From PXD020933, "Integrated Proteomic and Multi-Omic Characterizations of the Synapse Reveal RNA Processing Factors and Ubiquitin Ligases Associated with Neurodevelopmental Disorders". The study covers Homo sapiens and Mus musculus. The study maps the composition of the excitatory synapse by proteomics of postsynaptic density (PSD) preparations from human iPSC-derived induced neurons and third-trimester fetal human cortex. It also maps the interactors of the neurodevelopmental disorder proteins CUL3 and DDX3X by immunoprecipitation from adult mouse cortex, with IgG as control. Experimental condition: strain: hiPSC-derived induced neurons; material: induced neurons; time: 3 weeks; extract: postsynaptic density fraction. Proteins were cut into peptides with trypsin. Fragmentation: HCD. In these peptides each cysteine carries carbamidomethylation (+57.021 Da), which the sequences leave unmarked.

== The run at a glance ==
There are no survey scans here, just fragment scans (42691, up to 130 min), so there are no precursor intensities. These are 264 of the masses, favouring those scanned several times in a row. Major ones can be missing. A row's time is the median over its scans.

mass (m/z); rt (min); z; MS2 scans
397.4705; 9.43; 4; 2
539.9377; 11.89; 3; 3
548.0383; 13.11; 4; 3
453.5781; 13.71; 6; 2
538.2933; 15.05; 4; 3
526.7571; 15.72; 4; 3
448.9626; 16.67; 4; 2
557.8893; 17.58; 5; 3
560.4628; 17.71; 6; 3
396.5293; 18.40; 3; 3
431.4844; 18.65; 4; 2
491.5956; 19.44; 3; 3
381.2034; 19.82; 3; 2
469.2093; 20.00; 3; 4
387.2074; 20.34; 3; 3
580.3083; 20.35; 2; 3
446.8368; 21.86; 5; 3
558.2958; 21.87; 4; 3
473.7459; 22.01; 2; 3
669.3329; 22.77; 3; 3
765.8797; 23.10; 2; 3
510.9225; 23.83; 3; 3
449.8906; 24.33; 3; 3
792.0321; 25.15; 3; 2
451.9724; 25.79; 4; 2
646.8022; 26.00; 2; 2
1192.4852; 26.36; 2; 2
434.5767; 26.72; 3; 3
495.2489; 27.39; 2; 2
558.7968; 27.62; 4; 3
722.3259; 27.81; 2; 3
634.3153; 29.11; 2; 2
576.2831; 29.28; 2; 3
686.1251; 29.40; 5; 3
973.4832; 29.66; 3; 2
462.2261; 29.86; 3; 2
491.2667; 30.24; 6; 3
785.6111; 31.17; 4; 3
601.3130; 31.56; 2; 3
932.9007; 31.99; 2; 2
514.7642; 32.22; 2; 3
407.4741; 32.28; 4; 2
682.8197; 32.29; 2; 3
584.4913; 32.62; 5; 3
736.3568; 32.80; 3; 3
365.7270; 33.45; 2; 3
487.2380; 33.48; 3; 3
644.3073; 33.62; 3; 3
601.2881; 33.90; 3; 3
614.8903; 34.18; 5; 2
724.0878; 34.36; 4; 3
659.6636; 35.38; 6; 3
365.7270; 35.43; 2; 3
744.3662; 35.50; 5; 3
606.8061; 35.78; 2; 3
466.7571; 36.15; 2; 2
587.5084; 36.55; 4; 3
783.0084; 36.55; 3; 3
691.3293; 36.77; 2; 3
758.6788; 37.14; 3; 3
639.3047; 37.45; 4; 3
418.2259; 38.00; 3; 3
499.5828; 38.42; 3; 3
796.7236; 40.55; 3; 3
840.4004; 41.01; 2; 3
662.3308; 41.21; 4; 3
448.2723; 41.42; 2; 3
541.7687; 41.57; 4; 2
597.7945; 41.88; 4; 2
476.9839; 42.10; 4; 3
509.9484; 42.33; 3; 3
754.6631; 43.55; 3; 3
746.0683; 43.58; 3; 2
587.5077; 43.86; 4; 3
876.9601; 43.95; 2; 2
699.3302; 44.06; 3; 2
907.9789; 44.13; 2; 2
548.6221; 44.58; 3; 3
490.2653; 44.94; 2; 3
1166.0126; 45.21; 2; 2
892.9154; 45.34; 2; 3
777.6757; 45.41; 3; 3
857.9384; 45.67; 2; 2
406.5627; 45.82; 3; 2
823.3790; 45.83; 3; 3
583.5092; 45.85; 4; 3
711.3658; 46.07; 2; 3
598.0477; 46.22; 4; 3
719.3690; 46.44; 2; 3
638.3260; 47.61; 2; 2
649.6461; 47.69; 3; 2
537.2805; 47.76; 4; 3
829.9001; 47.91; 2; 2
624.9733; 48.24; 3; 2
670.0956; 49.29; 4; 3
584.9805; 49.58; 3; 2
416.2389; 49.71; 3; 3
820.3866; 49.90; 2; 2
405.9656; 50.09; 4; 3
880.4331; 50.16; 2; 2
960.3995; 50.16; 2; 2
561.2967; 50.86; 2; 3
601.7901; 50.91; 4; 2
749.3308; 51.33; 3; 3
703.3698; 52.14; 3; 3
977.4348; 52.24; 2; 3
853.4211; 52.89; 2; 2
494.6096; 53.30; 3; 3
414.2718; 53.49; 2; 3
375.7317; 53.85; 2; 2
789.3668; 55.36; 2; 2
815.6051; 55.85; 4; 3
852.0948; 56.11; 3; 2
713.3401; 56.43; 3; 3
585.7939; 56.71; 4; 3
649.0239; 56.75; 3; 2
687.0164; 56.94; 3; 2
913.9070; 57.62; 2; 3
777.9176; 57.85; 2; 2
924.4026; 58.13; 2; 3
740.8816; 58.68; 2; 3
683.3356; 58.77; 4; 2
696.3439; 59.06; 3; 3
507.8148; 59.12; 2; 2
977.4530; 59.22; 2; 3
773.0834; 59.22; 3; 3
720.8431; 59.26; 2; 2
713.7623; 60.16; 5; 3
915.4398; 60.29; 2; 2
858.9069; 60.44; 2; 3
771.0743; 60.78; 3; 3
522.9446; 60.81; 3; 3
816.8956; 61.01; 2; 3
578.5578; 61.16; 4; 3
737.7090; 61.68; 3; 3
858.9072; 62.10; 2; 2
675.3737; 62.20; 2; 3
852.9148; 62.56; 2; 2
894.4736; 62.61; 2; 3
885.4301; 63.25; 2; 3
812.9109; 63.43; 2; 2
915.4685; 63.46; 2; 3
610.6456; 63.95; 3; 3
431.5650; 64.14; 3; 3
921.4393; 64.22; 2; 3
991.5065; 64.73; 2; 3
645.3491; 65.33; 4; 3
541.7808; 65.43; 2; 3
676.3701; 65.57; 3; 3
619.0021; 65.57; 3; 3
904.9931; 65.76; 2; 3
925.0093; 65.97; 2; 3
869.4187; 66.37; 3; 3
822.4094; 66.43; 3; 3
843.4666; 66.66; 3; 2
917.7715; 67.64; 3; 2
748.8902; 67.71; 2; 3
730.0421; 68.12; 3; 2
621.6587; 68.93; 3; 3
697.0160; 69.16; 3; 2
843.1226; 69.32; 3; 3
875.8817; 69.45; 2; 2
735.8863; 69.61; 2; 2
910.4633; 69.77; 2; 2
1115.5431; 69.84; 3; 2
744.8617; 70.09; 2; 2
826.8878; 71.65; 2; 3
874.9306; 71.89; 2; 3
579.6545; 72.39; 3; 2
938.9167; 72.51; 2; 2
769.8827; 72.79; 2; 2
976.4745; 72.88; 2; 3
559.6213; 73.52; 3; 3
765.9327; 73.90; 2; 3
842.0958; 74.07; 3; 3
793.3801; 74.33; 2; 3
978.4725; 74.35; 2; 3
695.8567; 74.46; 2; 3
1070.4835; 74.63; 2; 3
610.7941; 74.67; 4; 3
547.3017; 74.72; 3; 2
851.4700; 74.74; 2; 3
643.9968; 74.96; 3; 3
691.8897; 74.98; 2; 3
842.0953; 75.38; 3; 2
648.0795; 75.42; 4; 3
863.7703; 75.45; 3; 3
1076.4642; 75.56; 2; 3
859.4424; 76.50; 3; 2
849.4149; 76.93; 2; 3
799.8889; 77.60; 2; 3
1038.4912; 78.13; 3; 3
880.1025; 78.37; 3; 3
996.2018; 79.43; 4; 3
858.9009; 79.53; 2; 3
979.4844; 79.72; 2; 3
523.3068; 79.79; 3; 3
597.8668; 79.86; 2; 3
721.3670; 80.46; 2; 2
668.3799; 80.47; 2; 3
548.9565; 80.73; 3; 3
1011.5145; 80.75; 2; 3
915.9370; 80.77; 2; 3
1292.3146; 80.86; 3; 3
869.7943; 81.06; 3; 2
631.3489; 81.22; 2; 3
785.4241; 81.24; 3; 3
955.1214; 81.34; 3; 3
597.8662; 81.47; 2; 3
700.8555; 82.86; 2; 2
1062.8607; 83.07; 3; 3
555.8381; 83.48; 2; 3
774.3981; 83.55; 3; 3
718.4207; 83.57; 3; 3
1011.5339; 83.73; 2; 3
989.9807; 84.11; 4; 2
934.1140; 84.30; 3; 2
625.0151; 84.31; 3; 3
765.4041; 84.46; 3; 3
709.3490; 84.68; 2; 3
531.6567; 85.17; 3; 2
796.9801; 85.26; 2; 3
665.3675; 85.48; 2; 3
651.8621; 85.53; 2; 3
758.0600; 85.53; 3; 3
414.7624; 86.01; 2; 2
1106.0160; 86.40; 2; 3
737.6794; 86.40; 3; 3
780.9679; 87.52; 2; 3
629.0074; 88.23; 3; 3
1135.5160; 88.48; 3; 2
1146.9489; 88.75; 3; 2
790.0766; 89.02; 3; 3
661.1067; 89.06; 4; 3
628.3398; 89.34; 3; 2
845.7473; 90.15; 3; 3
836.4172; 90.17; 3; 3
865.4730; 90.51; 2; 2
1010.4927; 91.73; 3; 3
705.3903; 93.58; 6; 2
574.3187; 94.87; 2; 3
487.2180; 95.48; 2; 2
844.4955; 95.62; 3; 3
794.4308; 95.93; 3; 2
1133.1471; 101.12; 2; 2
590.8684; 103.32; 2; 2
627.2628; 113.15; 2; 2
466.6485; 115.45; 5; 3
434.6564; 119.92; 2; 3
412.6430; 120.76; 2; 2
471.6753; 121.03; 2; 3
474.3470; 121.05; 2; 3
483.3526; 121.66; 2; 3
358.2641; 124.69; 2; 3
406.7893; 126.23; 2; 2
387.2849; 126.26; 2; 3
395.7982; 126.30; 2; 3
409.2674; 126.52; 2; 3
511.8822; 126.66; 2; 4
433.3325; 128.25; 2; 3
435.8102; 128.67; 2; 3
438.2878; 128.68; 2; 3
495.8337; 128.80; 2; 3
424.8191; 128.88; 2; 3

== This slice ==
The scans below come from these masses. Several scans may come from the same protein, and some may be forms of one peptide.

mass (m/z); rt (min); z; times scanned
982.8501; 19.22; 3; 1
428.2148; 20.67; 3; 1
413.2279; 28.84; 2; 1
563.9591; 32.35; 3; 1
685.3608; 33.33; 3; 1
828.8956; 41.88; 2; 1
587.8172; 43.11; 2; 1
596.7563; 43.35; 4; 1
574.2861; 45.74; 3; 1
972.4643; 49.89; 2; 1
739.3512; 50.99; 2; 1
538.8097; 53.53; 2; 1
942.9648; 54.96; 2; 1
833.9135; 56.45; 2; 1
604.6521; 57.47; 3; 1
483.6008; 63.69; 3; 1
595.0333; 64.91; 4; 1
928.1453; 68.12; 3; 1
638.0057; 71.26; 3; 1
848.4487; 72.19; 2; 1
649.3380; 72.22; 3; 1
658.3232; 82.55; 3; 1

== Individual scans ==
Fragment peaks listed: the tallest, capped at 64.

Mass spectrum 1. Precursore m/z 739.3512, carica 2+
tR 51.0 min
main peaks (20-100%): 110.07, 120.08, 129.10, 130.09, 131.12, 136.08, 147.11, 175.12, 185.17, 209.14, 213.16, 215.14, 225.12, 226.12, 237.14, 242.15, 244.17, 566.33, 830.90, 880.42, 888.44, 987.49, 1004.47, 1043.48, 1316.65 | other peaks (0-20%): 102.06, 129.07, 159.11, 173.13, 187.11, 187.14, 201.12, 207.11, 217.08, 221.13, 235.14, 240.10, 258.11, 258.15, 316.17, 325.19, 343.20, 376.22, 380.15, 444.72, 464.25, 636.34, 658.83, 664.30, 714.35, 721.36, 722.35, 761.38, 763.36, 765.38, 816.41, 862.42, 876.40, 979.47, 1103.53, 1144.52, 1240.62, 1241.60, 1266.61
Top candidate: VSFTYDETAGM[Oxidation]LK
Conf.: 99%
Peak annotations: 147.11: y1, 464.25: y4, 636.34: y6, 765.38: y7, 880.42: y8, 1043.48: y9, 1144.52: y10, 187.11: b2, 129.10: y1-H2O, 130.09: y1-NH3, 816.41: y8-CH4SO, 316.17: b3-H2O, 159.11: a2, 380.15: internal-TYD, 102.06: imm. E, 120.08: imm. F, 136.08: imm. Y

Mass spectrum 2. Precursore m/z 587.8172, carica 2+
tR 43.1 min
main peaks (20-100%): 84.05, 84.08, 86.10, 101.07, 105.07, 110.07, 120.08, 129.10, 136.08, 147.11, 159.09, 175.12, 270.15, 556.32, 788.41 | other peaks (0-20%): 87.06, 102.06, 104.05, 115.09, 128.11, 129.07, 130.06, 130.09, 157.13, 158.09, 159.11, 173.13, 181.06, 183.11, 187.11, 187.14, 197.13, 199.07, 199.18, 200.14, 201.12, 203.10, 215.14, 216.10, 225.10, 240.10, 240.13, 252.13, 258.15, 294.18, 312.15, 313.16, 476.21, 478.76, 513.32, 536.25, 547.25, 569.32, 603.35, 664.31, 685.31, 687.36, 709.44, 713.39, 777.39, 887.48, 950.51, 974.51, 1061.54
Top candidate: LSSVTMPNVAR
Conf.: 99%
Peak annotations: 175.12: y1, 556.32: y5, 687.36: y6, 788.41: y7, 887.48: y8, 974.51: y9, 1061.54: y10, 201.12: b2, 158.09: y1-NH3, 478.76: y9-H2O(2+), 183.11: b2-H2O, 270.15: b3-H2O, 173.13: a2, 86.10: imm. L/I, 87.06: imm. N, 104.05: imm. M

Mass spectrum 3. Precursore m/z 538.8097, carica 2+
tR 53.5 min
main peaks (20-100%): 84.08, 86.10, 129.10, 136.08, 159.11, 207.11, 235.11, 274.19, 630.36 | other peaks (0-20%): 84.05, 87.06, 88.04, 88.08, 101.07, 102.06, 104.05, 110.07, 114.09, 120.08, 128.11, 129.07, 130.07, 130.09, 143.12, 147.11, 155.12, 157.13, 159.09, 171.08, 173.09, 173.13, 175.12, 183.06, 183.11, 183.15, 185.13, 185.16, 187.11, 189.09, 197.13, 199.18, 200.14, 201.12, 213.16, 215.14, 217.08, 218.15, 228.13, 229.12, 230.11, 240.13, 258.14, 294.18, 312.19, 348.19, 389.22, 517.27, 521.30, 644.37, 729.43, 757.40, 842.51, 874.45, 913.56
Top candidate: YALVLQDVR
Conf.: 99%
Peak annotations: 175.12: y1, 274.19: y2, 389.22: y3, 517.27: y4, 630.36: y5, 729.43: y6, 842.51: y7, 235.11: b2, 348.19: b3, 207.11: a2, 157.13: internal-AL-CO, 185.13: internal-AL, 185.16: internal-LV-CO, 213.16: internal-LV, 84.05: imm. Q-NH3, 86.10: imm. L/I, 88.04: imm. D, 101.07: imm. Q, 136.08: imm. Y

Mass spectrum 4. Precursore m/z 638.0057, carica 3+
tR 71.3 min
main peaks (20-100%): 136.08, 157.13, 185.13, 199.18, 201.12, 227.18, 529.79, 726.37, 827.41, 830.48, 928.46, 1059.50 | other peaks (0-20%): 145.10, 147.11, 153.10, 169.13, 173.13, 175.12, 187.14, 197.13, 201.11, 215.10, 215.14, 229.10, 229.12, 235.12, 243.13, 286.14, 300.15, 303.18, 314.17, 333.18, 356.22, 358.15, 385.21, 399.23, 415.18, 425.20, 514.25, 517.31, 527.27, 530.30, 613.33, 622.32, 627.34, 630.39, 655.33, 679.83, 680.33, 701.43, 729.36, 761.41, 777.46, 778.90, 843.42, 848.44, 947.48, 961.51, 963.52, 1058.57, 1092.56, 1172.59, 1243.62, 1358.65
Top candidate: IIEVVDAIMTTAQSHQR
Conf.: 99%
Peak annotations: 175.12: y1, 303.18: y2, 527.27: y4, 655.33: y5, 726.37: y6, 827.41: y7, 928.46: y8, 1059.50: y9, 1172.59: y10, 1243.62: y11, 622.32: y11(2+), 1358.65: y12, 679.83: y12(2+), 729.36: y13(2+), 778.90: y14(2+), 843.42: y15(2+), 227.18: b2, 356.22: b3, 199.18: a2, 157.13: internal-AI-CO, 185.13: internal-AI, 201.12: internal-EV-CO, 215.10: internal-VD, 215.14: internal-IE-CO, 229.12: internal-EV, 243.13: internal-IE, 286.14: internal-VDA, 300.15: internal-DAI, 314.17: internal-VVD, 385.21: internal-VVDA, 399.23: internal-VDAI, 680.33: y12(2+) isotope

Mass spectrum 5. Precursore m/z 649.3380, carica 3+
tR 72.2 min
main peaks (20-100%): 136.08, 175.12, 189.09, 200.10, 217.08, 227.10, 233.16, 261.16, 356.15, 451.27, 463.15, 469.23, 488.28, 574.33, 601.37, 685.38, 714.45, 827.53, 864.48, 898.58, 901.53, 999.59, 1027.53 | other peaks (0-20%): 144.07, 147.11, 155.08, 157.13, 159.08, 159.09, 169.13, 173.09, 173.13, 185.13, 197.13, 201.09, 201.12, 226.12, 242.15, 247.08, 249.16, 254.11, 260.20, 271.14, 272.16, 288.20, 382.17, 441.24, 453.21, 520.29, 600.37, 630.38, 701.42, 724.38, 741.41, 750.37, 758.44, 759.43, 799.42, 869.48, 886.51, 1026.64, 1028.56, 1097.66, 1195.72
Top candidate: no reliable match

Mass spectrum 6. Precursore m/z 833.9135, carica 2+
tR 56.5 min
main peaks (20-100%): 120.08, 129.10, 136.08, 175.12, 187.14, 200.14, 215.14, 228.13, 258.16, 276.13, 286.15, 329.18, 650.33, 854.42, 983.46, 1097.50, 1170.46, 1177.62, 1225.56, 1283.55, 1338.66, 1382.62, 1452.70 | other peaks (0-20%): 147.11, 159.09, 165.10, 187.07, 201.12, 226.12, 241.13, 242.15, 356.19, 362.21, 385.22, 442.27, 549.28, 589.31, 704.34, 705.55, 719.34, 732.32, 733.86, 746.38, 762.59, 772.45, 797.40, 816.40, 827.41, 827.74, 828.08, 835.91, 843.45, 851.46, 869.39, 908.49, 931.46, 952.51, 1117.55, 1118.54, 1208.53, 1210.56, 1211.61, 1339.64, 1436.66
Top candidate: TINLQNEGFTCTIR
Conf.: 99%
Peak annotations: 175.12: y1, 549.28: y4, 650.33: y5, 797.40: y6, 854.42: y7, 983.46: y8, 1097.50: y9, 1225.56: y10, 1338.66: y11, 1452.70: y12, 215.14: b2, 329.18: b3, 442.27: b4, 1118.54: b10, 1208.53: y10-NH3, 187.14: a2, 187.07: internal-EG, 200.14: internal-IN-CO, 228.13: internal-IN, 242.15: internal-LQ, 356.19: internal-NLQ, 120.08: imm. F

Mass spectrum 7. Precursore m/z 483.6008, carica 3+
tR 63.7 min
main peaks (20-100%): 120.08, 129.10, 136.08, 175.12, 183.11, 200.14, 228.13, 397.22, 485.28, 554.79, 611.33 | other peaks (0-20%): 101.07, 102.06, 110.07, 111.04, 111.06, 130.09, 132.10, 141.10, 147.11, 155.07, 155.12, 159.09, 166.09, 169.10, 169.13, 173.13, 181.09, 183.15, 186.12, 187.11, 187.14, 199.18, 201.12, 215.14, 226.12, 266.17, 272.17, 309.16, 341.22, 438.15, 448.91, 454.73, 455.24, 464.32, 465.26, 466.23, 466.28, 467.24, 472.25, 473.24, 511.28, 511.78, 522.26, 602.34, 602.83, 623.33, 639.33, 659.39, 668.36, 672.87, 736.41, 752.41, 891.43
Top candidate: NLLSLDFDRVTR
Conf.: 99%
Peak annotations: 175.12: y1, 266.17: y4(2+), 397.22: y6(2+), 454.73: y7(2+), 511.28: y8(2+), 554.79: y9(2+), 611.33: y10(2+), 228.13: b2, 341.22: b3, 891.43: y7-NH3, 200.14: a2, 173.13: internal-LS-CO, 183.11: internal-LS-H2O, 201.12: internal-LS, 472.25: internal-DRVT, 120.08: imm. F, 511.78: y8(2+) isotope

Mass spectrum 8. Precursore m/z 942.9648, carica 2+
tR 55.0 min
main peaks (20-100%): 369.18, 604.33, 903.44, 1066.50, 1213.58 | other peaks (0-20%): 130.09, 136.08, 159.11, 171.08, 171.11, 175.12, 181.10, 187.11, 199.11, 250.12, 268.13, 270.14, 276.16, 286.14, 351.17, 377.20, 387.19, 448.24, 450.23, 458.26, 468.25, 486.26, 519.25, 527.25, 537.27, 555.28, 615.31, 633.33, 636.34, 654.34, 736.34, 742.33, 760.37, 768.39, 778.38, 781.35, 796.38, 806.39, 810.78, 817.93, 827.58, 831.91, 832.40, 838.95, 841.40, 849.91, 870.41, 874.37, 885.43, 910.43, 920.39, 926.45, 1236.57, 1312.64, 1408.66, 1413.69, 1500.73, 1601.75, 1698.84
Top candidate: SVPTSTVFYPSDGVATEK
Conf.: 99%
Peak annotations: 276.16: y2, 377.20: y3, 448.24: y4, 604.33: y6, 806.39: y8, 903.44: y9, 1066.50: y10, 1213.58: y11, 1312.64: y12, 1413.69: y13, 1500.73: y14, 1698.84: y16, 849.91: y16(2+), 187.11: b2, 130.09: y1-NH3, 885.43: y9-H2O, 841.40: y16-NH3(2+), 555.28: b6-H2O, 654.34: b7-H2O, 159.11: a2, 171.11: internal-VA, 181.10: internal-PT-H2O, 199.11: internal-PT, 268.13: internal-PTS-H2O, 286.14: internal-PTS, 387.19: internal-PTST, 486.26: internal-PTSTV, 527.25: internal-PSDGVA, 633.33: internal-PTSTVF, 136.08: imm. Y

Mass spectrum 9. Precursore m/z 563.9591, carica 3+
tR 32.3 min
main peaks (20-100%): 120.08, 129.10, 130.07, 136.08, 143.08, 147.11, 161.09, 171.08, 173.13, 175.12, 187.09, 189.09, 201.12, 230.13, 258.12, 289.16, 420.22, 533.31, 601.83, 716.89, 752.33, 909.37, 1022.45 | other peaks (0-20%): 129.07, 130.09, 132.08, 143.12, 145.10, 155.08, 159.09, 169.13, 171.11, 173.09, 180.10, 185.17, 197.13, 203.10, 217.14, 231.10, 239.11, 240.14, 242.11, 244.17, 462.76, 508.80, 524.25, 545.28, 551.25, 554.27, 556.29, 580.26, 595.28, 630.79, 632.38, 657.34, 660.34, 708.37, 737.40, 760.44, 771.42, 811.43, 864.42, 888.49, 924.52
Top candidate: AWTEGEKQQVLSTGR
Conf.: 99%
Peak annotations: 175.12: y1, 420.22: y4, 533.31: y5, 632.38: y6, 760.44: y7, 888.49: y8, 508.80: y9(2+), 601.83: y11(2+), 258.12: b2, 657.34: y12-H2O(2+), 708.37: y13-NH3(2+), 230.13: a2, 159.09: imm. W

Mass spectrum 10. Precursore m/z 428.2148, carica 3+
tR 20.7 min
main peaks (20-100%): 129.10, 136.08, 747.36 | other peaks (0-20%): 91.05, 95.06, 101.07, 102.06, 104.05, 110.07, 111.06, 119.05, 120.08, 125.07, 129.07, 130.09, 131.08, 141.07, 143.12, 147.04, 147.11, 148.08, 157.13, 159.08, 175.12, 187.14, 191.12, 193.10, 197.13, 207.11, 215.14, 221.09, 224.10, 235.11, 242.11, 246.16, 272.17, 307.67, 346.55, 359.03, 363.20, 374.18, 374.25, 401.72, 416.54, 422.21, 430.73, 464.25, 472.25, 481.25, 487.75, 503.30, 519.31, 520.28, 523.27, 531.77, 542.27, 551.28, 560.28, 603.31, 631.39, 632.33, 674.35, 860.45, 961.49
Top candidate: YGTTLDEEKAR
Conf.: 99%
Peak annotations: 175.12: y1, 246.16: y2, 374.25: y3, 632.33: y5, 747.36: y6, 374.18: y6(2+), 860.45: y7, 430.73: y7(2+), 961.49: y8, 481.25: y8(2+), 531.77: y9(2+), 560.28: y10(2+), 221.09: b2, 307.67: y5-H2O(2+), 472.25: y8-H2O(2+), 523.27: y9-NH3(2+), 551.28: y10-H2O(2+), 193.10: a2, 422.21: precursor-H2O(3+), 131.08: internal-GT-CO, 141.07: internal-GT-H2O, 159.08: internal-GT, 187.14: internal-TL-CO, 197.13: internal-TL-H2O, 215.14: internal-TL, 102.06: imm. E, 136.08: imm. Y

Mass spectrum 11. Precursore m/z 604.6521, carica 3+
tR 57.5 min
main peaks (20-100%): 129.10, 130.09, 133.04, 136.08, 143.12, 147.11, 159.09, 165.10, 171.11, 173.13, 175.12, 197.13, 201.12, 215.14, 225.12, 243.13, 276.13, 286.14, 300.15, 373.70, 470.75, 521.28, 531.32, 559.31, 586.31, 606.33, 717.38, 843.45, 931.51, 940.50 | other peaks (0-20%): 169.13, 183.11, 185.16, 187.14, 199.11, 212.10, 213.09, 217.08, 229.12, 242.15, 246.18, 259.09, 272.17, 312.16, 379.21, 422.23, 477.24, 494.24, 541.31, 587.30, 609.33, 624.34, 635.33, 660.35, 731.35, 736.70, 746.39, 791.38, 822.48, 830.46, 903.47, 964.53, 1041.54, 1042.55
Top candidate: ELGLEEVTPPHGTLYR picked at isotope +1
Conf.: 99%
Peak annotations: 175.12: y1, 609.33: y5, 746.39: y6, 373.70: y6(2+), 843.45: y7, 422.23: y7(2+), 940.50: y8, 470.75: y8(2+), 1041.54: y9, 521.28: y9(2+), 635.33: y11(2+), 243.13: b2, 300.15: b3, 225.12: b2-H2O, 215.14: a2, 136.08: imm. Y, 1042.55: y9 isotope

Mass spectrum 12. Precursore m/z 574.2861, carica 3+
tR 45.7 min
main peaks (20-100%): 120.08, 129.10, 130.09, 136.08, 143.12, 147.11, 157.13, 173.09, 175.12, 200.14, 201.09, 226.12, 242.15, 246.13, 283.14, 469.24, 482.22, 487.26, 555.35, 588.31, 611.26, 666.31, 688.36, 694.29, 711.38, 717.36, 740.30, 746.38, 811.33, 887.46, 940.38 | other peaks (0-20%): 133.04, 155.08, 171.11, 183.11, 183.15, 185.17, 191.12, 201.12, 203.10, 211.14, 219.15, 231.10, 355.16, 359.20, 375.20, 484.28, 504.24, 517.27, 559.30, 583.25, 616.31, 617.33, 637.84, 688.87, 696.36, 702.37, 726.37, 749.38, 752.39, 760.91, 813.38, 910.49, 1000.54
Top candidate: VKDIVPQEAEEFCR picked at isotope +1
Conf.: 99%
Peak annotations: 175.12: y1, 482.22: y3, 611.26: y4, 740.30: y5, 811.33: y6, 940.38: y7, 583.25: y9(2+), 555.35: b5, 211.14: b2-NH3, 120.08: imm. F, 133.04: imm. C(cam)

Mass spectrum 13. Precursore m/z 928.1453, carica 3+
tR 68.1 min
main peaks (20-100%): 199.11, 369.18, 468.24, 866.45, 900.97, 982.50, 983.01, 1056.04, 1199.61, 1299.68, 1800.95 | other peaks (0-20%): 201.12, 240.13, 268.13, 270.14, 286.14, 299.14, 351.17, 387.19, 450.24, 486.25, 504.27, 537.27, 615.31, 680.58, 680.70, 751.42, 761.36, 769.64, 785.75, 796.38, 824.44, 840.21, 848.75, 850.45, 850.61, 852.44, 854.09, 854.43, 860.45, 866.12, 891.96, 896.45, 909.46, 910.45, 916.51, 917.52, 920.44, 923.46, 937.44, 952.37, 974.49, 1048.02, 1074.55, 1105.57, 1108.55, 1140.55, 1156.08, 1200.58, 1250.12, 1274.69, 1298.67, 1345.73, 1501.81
Against scan 8, this peptide measures about 897.50 Da heavier. Moved by the same mass, divided by the ion's charge: that scan's y3 to 1274.69 (y12 here), y4 to 1345.73 (y13 here), y6 to 1501.81 (y15 here), y9 to 1800.95 (y18 here), y16(2+) to 1298.67 (y25(2+) here).
Top candidate: SVPTSTVFYPSDGVATEKAVELAANTK
Conf.: 99%
Peak annotations: 504.27: y5, 916.51: y9, 1274.69: y12, 1345.73: y13, 1501.81: y15, 751.42: y15(2+), 852.44: y17(2+), 1800.95: y18, 900.97: y18(2+), 1056.04: y20(2+), 1105.57: y21(2+), 1156.08: y22(2+), 1199.61: y23(2+), 1250.12: y24(2+), 1298.67: y25(2+), 982.50: b9, 450.24: y9-NH3(2+), 891.96: y18-H2O(2+), 1074.55: b21-H2O(2+), 199.11: internal-PT, 201.12: internal-TV, 268.13: internal-PTS-H2O, 286.14: internal-PTS, 387.19: internal-PTST, 486.25: internal-PTSTV

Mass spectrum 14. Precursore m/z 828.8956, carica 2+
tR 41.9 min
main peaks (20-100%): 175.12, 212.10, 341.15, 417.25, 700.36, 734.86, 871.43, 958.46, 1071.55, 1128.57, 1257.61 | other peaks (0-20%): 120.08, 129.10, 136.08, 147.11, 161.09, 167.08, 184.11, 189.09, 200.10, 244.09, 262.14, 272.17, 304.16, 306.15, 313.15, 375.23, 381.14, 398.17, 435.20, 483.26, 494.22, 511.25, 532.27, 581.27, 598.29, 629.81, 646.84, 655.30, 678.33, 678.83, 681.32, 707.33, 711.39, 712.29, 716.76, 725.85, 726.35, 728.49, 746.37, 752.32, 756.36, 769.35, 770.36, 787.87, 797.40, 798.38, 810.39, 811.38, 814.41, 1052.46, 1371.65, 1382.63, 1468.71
Top candidate: TSPNEGLSGNPADLER
Conf.: 99%
Peak annotations: 175.12: y1, 304.16: y2, 417.25: y3, 532.27: y4, 700.36: y6, 814.41: y7, 871.43: y8, 958.46: y9, 1071.55: y10, 1128.57: y11, 1257.61: y12, 1371.65: y13, 1468.71: y14, 734.86: y14(2+), 189.09: b2, 725.85: y14-H2O(2+), 726.35: y14-NH3(2+), 681.32: b7-H2O, 769.35: b8-NH3, 161.09: a2, 184.11: internal-PN-CO, 212.10: internal-PN, 244.09: internal-NE, 341.15: internal-PNE, 398.17: internal-PNEG, 511.25: internal-PNEGL

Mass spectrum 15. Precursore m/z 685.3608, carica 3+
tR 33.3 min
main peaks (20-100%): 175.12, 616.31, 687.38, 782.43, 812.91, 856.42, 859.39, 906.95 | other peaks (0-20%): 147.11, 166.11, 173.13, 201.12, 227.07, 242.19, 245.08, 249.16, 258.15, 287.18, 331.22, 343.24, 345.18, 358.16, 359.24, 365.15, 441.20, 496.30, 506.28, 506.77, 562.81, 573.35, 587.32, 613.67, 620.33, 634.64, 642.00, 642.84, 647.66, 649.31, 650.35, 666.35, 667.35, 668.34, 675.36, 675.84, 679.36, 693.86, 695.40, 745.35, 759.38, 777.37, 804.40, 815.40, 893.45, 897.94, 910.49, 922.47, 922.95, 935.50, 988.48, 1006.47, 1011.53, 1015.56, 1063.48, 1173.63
Top candidate: LKTSPNEGLSGNPADLERR
Conf.: 90%
Peak annotations: 175.12: y1, 331.22: y2, 166.11: y2(2+), 573.35: y4, 287.18: y4(2+), 642.84: y12(2+), 812.91: y15(2+), 856.42: y16(2+), 906.95: y17(2+), 647.66: y18(3+), 242.19: b2, 343.24: b3, 804.40: y15-NH3(2+), 897.94: y17-H2O(2+), 679.36: precursor-H2O(3+), 258.15: internal-GLS, 358.16: internal-DLE

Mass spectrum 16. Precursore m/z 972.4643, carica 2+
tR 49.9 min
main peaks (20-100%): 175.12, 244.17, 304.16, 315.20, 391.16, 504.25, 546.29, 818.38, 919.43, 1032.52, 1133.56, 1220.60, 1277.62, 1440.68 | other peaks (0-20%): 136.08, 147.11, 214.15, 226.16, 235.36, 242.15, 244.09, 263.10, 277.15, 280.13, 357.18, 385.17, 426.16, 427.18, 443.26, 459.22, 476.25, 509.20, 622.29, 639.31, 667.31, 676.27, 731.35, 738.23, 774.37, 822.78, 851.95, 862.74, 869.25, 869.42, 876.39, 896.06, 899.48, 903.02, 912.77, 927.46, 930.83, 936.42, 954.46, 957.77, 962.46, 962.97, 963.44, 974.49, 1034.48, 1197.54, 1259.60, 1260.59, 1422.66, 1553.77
Top candidate: FDQLYGSTITSCQQAPK
Conf.: 99%
Peak annotations: 147.11: y1, 244.17: y2, 315.20: y3, 443.26: y4, 731.35: y6, 818.38: y7, 919.43: y8, 1032.52: y9, 1133.56: y10, 1220.60: y11, 1277.62: y12, 639.31: y12(2+), 1440.68: y13, 1553.77: y14, 263.10: b2, 391.16: b3, 504.25: b4, 667.31: b5, 226.16: y2-H2O, 1259.60: y12-H2O, 1260.59: y12-NH3, 1422.66: y13-H2O, 476.25: a4, 214.15: internal-QL-CO, 242.15: internal-QL, 244.09: internal-DQ, 277.15: internal-LY, 357.18: internal-DQL, 136.08: imm. Y

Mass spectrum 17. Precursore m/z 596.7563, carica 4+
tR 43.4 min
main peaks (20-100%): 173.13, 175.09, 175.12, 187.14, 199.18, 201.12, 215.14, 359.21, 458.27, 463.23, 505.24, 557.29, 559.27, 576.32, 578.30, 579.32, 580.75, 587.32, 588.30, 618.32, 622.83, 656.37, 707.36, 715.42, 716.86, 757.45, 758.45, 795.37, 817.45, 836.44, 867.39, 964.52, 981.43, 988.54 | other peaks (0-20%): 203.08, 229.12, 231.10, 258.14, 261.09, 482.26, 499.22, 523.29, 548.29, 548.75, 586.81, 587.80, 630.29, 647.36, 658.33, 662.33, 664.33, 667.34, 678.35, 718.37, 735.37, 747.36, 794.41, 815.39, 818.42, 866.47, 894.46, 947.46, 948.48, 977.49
Top candidate: VTWYCCGPTVYDASHM[Oxidation]GHAR
Conf.: 90%
Peak annotations: 175.12: y1, 499.22: y9(2+), 580.75: y10(2+), 630.29: y11(2+), 201.12: b2, 747.36: y7-CH4SO, 548.75: y10-CH4SO(2+), 173.13: a2, 359.21: a3

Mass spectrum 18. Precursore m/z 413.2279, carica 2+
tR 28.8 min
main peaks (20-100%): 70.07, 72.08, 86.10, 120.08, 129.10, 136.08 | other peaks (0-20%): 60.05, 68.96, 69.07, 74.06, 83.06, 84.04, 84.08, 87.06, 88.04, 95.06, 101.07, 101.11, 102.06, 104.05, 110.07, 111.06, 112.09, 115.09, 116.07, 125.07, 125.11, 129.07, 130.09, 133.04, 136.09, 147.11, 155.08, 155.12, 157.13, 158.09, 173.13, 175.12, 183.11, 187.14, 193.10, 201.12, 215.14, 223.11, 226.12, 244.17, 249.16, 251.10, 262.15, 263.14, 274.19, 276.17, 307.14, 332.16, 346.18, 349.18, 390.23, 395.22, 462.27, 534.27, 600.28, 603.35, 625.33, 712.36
Top candidate: LSYLSSR
Conf.: 99%
Peak annotations: 175.12: y1, 262.15: y2, 349.18: y3, 462.27: y4, 625.33: y5, 712.36: y6, 201.12: b2, 158.09: y1-NH3, 332.16: y3-NH3, 183.11: b2-H2O, 346.18: b3-H2O, 173.13: a2, 223.11: internal-SY-CO, 251.10: internal-SY, 60.05: imm. S, 86.10: imm. L/I, 112.09: imm. R-NH3, 136.08: imm. Y

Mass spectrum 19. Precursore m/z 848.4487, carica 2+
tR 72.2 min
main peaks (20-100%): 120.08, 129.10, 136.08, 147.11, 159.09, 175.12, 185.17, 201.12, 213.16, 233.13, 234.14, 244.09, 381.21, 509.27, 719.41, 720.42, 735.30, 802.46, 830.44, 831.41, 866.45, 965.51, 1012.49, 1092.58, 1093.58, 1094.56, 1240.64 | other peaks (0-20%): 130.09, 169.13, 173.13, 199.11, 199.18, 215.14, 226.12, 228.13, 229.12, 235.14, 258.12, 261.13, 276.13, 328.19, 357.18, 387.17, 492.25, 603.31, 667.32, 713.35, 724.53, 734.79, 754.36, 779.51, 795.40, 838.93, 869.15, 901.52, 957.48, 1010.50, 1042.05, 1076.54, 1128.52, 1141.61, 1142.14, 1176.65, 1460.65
Top candidate: VLDQFQVM[Oxidation]PLQFSK
Conf.: 90%
Peak annotations: 147.11: y1, 234.14: y2, 381.21: y3, 509.27: y4, 719.41: y6, 866.45: y7, 965.51: y8, 1093.58: y9, 1240.64: y10, 213.16: b2, 328.19: b3, 603.31: b5, 830.44: b7, 129.10: y1-H2O, 130.09: y1-NH3, 901.52: y8-CH4SO, 1076.54: y9-NH3, 1176.65: y10-CH4SO, 185.17: a2, 201.12: internal-LD-CO, 228.13: internal-QV, 229.12: internal-LD, 244.09: internal-DQ, 276.13: internal-QF, 357.18: internal-LDQ, 120.08: imm. F

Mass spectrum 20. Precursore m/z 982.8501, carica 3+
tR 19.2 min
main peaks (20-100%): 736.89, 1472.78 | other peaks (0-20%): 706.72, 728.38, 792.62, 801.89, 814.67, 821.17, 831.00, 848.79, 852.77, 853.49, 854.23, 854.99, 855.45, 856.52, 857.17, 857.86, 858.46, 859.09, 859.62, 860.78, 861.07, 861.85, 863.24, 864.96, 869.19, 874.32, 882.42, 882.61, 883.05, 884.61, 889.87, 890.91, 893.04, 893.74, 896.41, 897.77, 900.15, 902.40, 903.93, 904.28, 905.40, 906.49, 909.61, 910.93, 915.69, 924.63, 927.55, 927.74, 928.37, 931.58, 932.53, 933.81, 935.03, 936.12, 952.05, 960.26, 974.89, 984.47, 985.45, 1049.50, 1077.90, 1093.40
Top candidate: no reliable match

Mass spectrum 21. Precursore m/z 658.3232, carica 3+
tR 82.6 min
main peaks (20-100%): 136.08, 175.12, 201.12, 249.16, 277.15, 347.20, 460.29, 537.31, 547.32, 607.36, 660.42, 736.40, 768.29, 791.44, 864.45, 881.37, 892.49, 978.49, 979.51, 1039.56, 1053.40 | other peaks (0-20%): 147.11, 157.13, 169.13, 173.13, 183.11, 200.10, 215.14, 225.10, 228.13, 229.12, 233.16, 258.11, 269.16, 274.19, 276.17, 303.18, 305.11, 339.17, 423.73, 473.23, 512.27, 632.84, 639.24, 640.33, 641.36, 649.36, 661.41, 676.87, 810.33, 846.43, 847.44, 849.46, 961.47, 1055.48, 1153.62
Top candidate: IDAYVDEQM[Oxidation]TMKTKQR
Conf.: 90%
Peak annotations: 175.12: y1, 303.18: y2, 660.42: y5, 791.44: y6, 892.49: y7, 229.12: b2, 201.12: a2, 136.08: imm. Y
Probable co-eluting peptide: LDFSM[Oxidation]AEALNQEFLATR, charge 3, m/z 657.99; its peaks: 276.17: y2, 347.20: y3, 460.29: y4, 607.36: y5, 736.40: y6, 810.33: b7, 864.45: y7, 881.37: b8

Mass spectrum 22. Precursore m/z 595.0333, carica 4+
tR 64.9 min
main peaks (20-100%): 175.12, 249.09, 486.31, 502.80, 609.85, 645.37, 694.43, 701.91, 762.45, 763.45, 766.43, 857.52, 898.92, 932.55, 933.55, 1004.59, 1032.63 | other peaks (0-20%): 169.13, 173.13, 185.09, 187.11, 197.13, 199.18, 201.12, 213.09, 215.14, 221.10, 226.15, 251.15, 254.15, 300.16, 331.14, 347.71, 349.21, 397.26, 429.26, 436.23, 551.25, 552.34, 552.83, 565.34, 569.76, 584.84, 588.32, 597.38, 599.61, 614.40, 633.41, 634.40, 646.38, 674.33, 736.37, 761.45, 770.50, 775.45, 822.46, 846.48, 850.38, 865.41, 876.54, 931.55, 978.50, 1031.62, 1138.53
Top candidate: CGILHPGEDFLCLEGKDFNR
Conf.: 90%
Peak annotations: 175.12: y1, 436.23: y3, 551.25: y4, 736.37: y6, 865.41: y7, 978.50: y8, 1138.53: y9, 569.76: y9(2+), 850.38: y14(2+), 898.92: y15(2+), 599.61: y15(3+), 331.14: b3

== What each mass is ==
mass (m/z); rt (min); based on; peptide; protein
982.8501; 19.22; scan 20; unassigned; -
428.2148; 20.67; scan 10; YGTTLDEEKAR; TENM4
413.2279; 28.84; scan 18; LSYLSSR; TENM4 (or a close relative)
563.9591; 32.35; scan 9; AWTEGEKQQVLSTGR; TENM4
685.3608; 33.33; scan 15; LKTSPNEGLSGNPADLERR; ATP2B1
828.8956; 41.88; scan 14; TSPNEGLSGNPADLER; ATP2B1
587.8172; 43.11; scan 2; LSSVTMPNVAR; TENM4
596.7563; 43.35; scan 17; VTWYCCGPTVYDASHM[Oxidation]GHAR; CARS1
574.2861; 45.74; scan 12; VKDIVPQEAEEFCR picked at isotope +1; TENM4
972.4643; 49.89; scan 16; FDQLYGSTITSCQQAPK; TENM4
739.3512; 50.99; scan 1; VSFTYDETAGM[Oxidation]LK; TENM4
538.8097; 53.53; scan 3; YALVLQDVR; SORCS2
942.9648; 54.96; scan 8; SVPTSTVFYPSDGVATEK; TKT
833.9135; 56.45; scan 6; TINLQNEGFTCTIR; TENM4
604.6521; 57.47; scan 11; ELGLEEVTPPHGTLYR picked at isotope +1; TENM4
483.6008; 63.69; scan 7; NLLSLDFDRVTR; TENM4
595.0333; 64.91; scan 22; CGILHPGEDFLCLEGKDFNR; ATP2B1
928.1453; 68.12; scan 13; SVPTSTVFYPSDGVATEKAVELAANTK; TKT
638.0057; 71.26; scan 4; IIEVVDAIMTTAQSHQR; PFKP
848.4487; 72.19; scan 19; VLDQFQVM[Oxidation]PLQFSK; SORCS2
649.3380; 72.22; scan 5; unassigned; -
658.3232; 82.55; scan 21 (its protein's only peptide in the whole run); IDAYVDEQM[Oxidation]TMKTKQR; FAM193A (rests on one peptide)

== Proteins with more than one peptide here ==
- Scans 1, 2, 6, 7, 9, 10, 11, 12, 16 and 18: 10 peptides of Teneurin-4 (TENM4, Q6N022). These scans cover residues 60-73, 82-97, 1061-1067, 1837-1848, 1953-1963, 2030-2056, 2539-2555, 2679-2689 and 2719-2733 of its 2769 residues. 1 of the peptides could also come from a close relative.
- Scans 3 and 19: 2 peptides of VPS10 domain-containing receptor SorCS2 (SORCS2, Q96PQ0). These scans cover residues 424-432 and 955-968 of its 1159 residues.
- Scans 8 and 13: 2 peptides of Transketolase (TKT, P29401). These scans cover residues 439-465 of its 623 residues.
- Scans 14, 15 and 22: 3 peptides of Plasma membrane calcium-transporting ATPase 1 (ATP2B1, P20020). These scans cover residues 63-81 and 722-741 of its 1220 residues.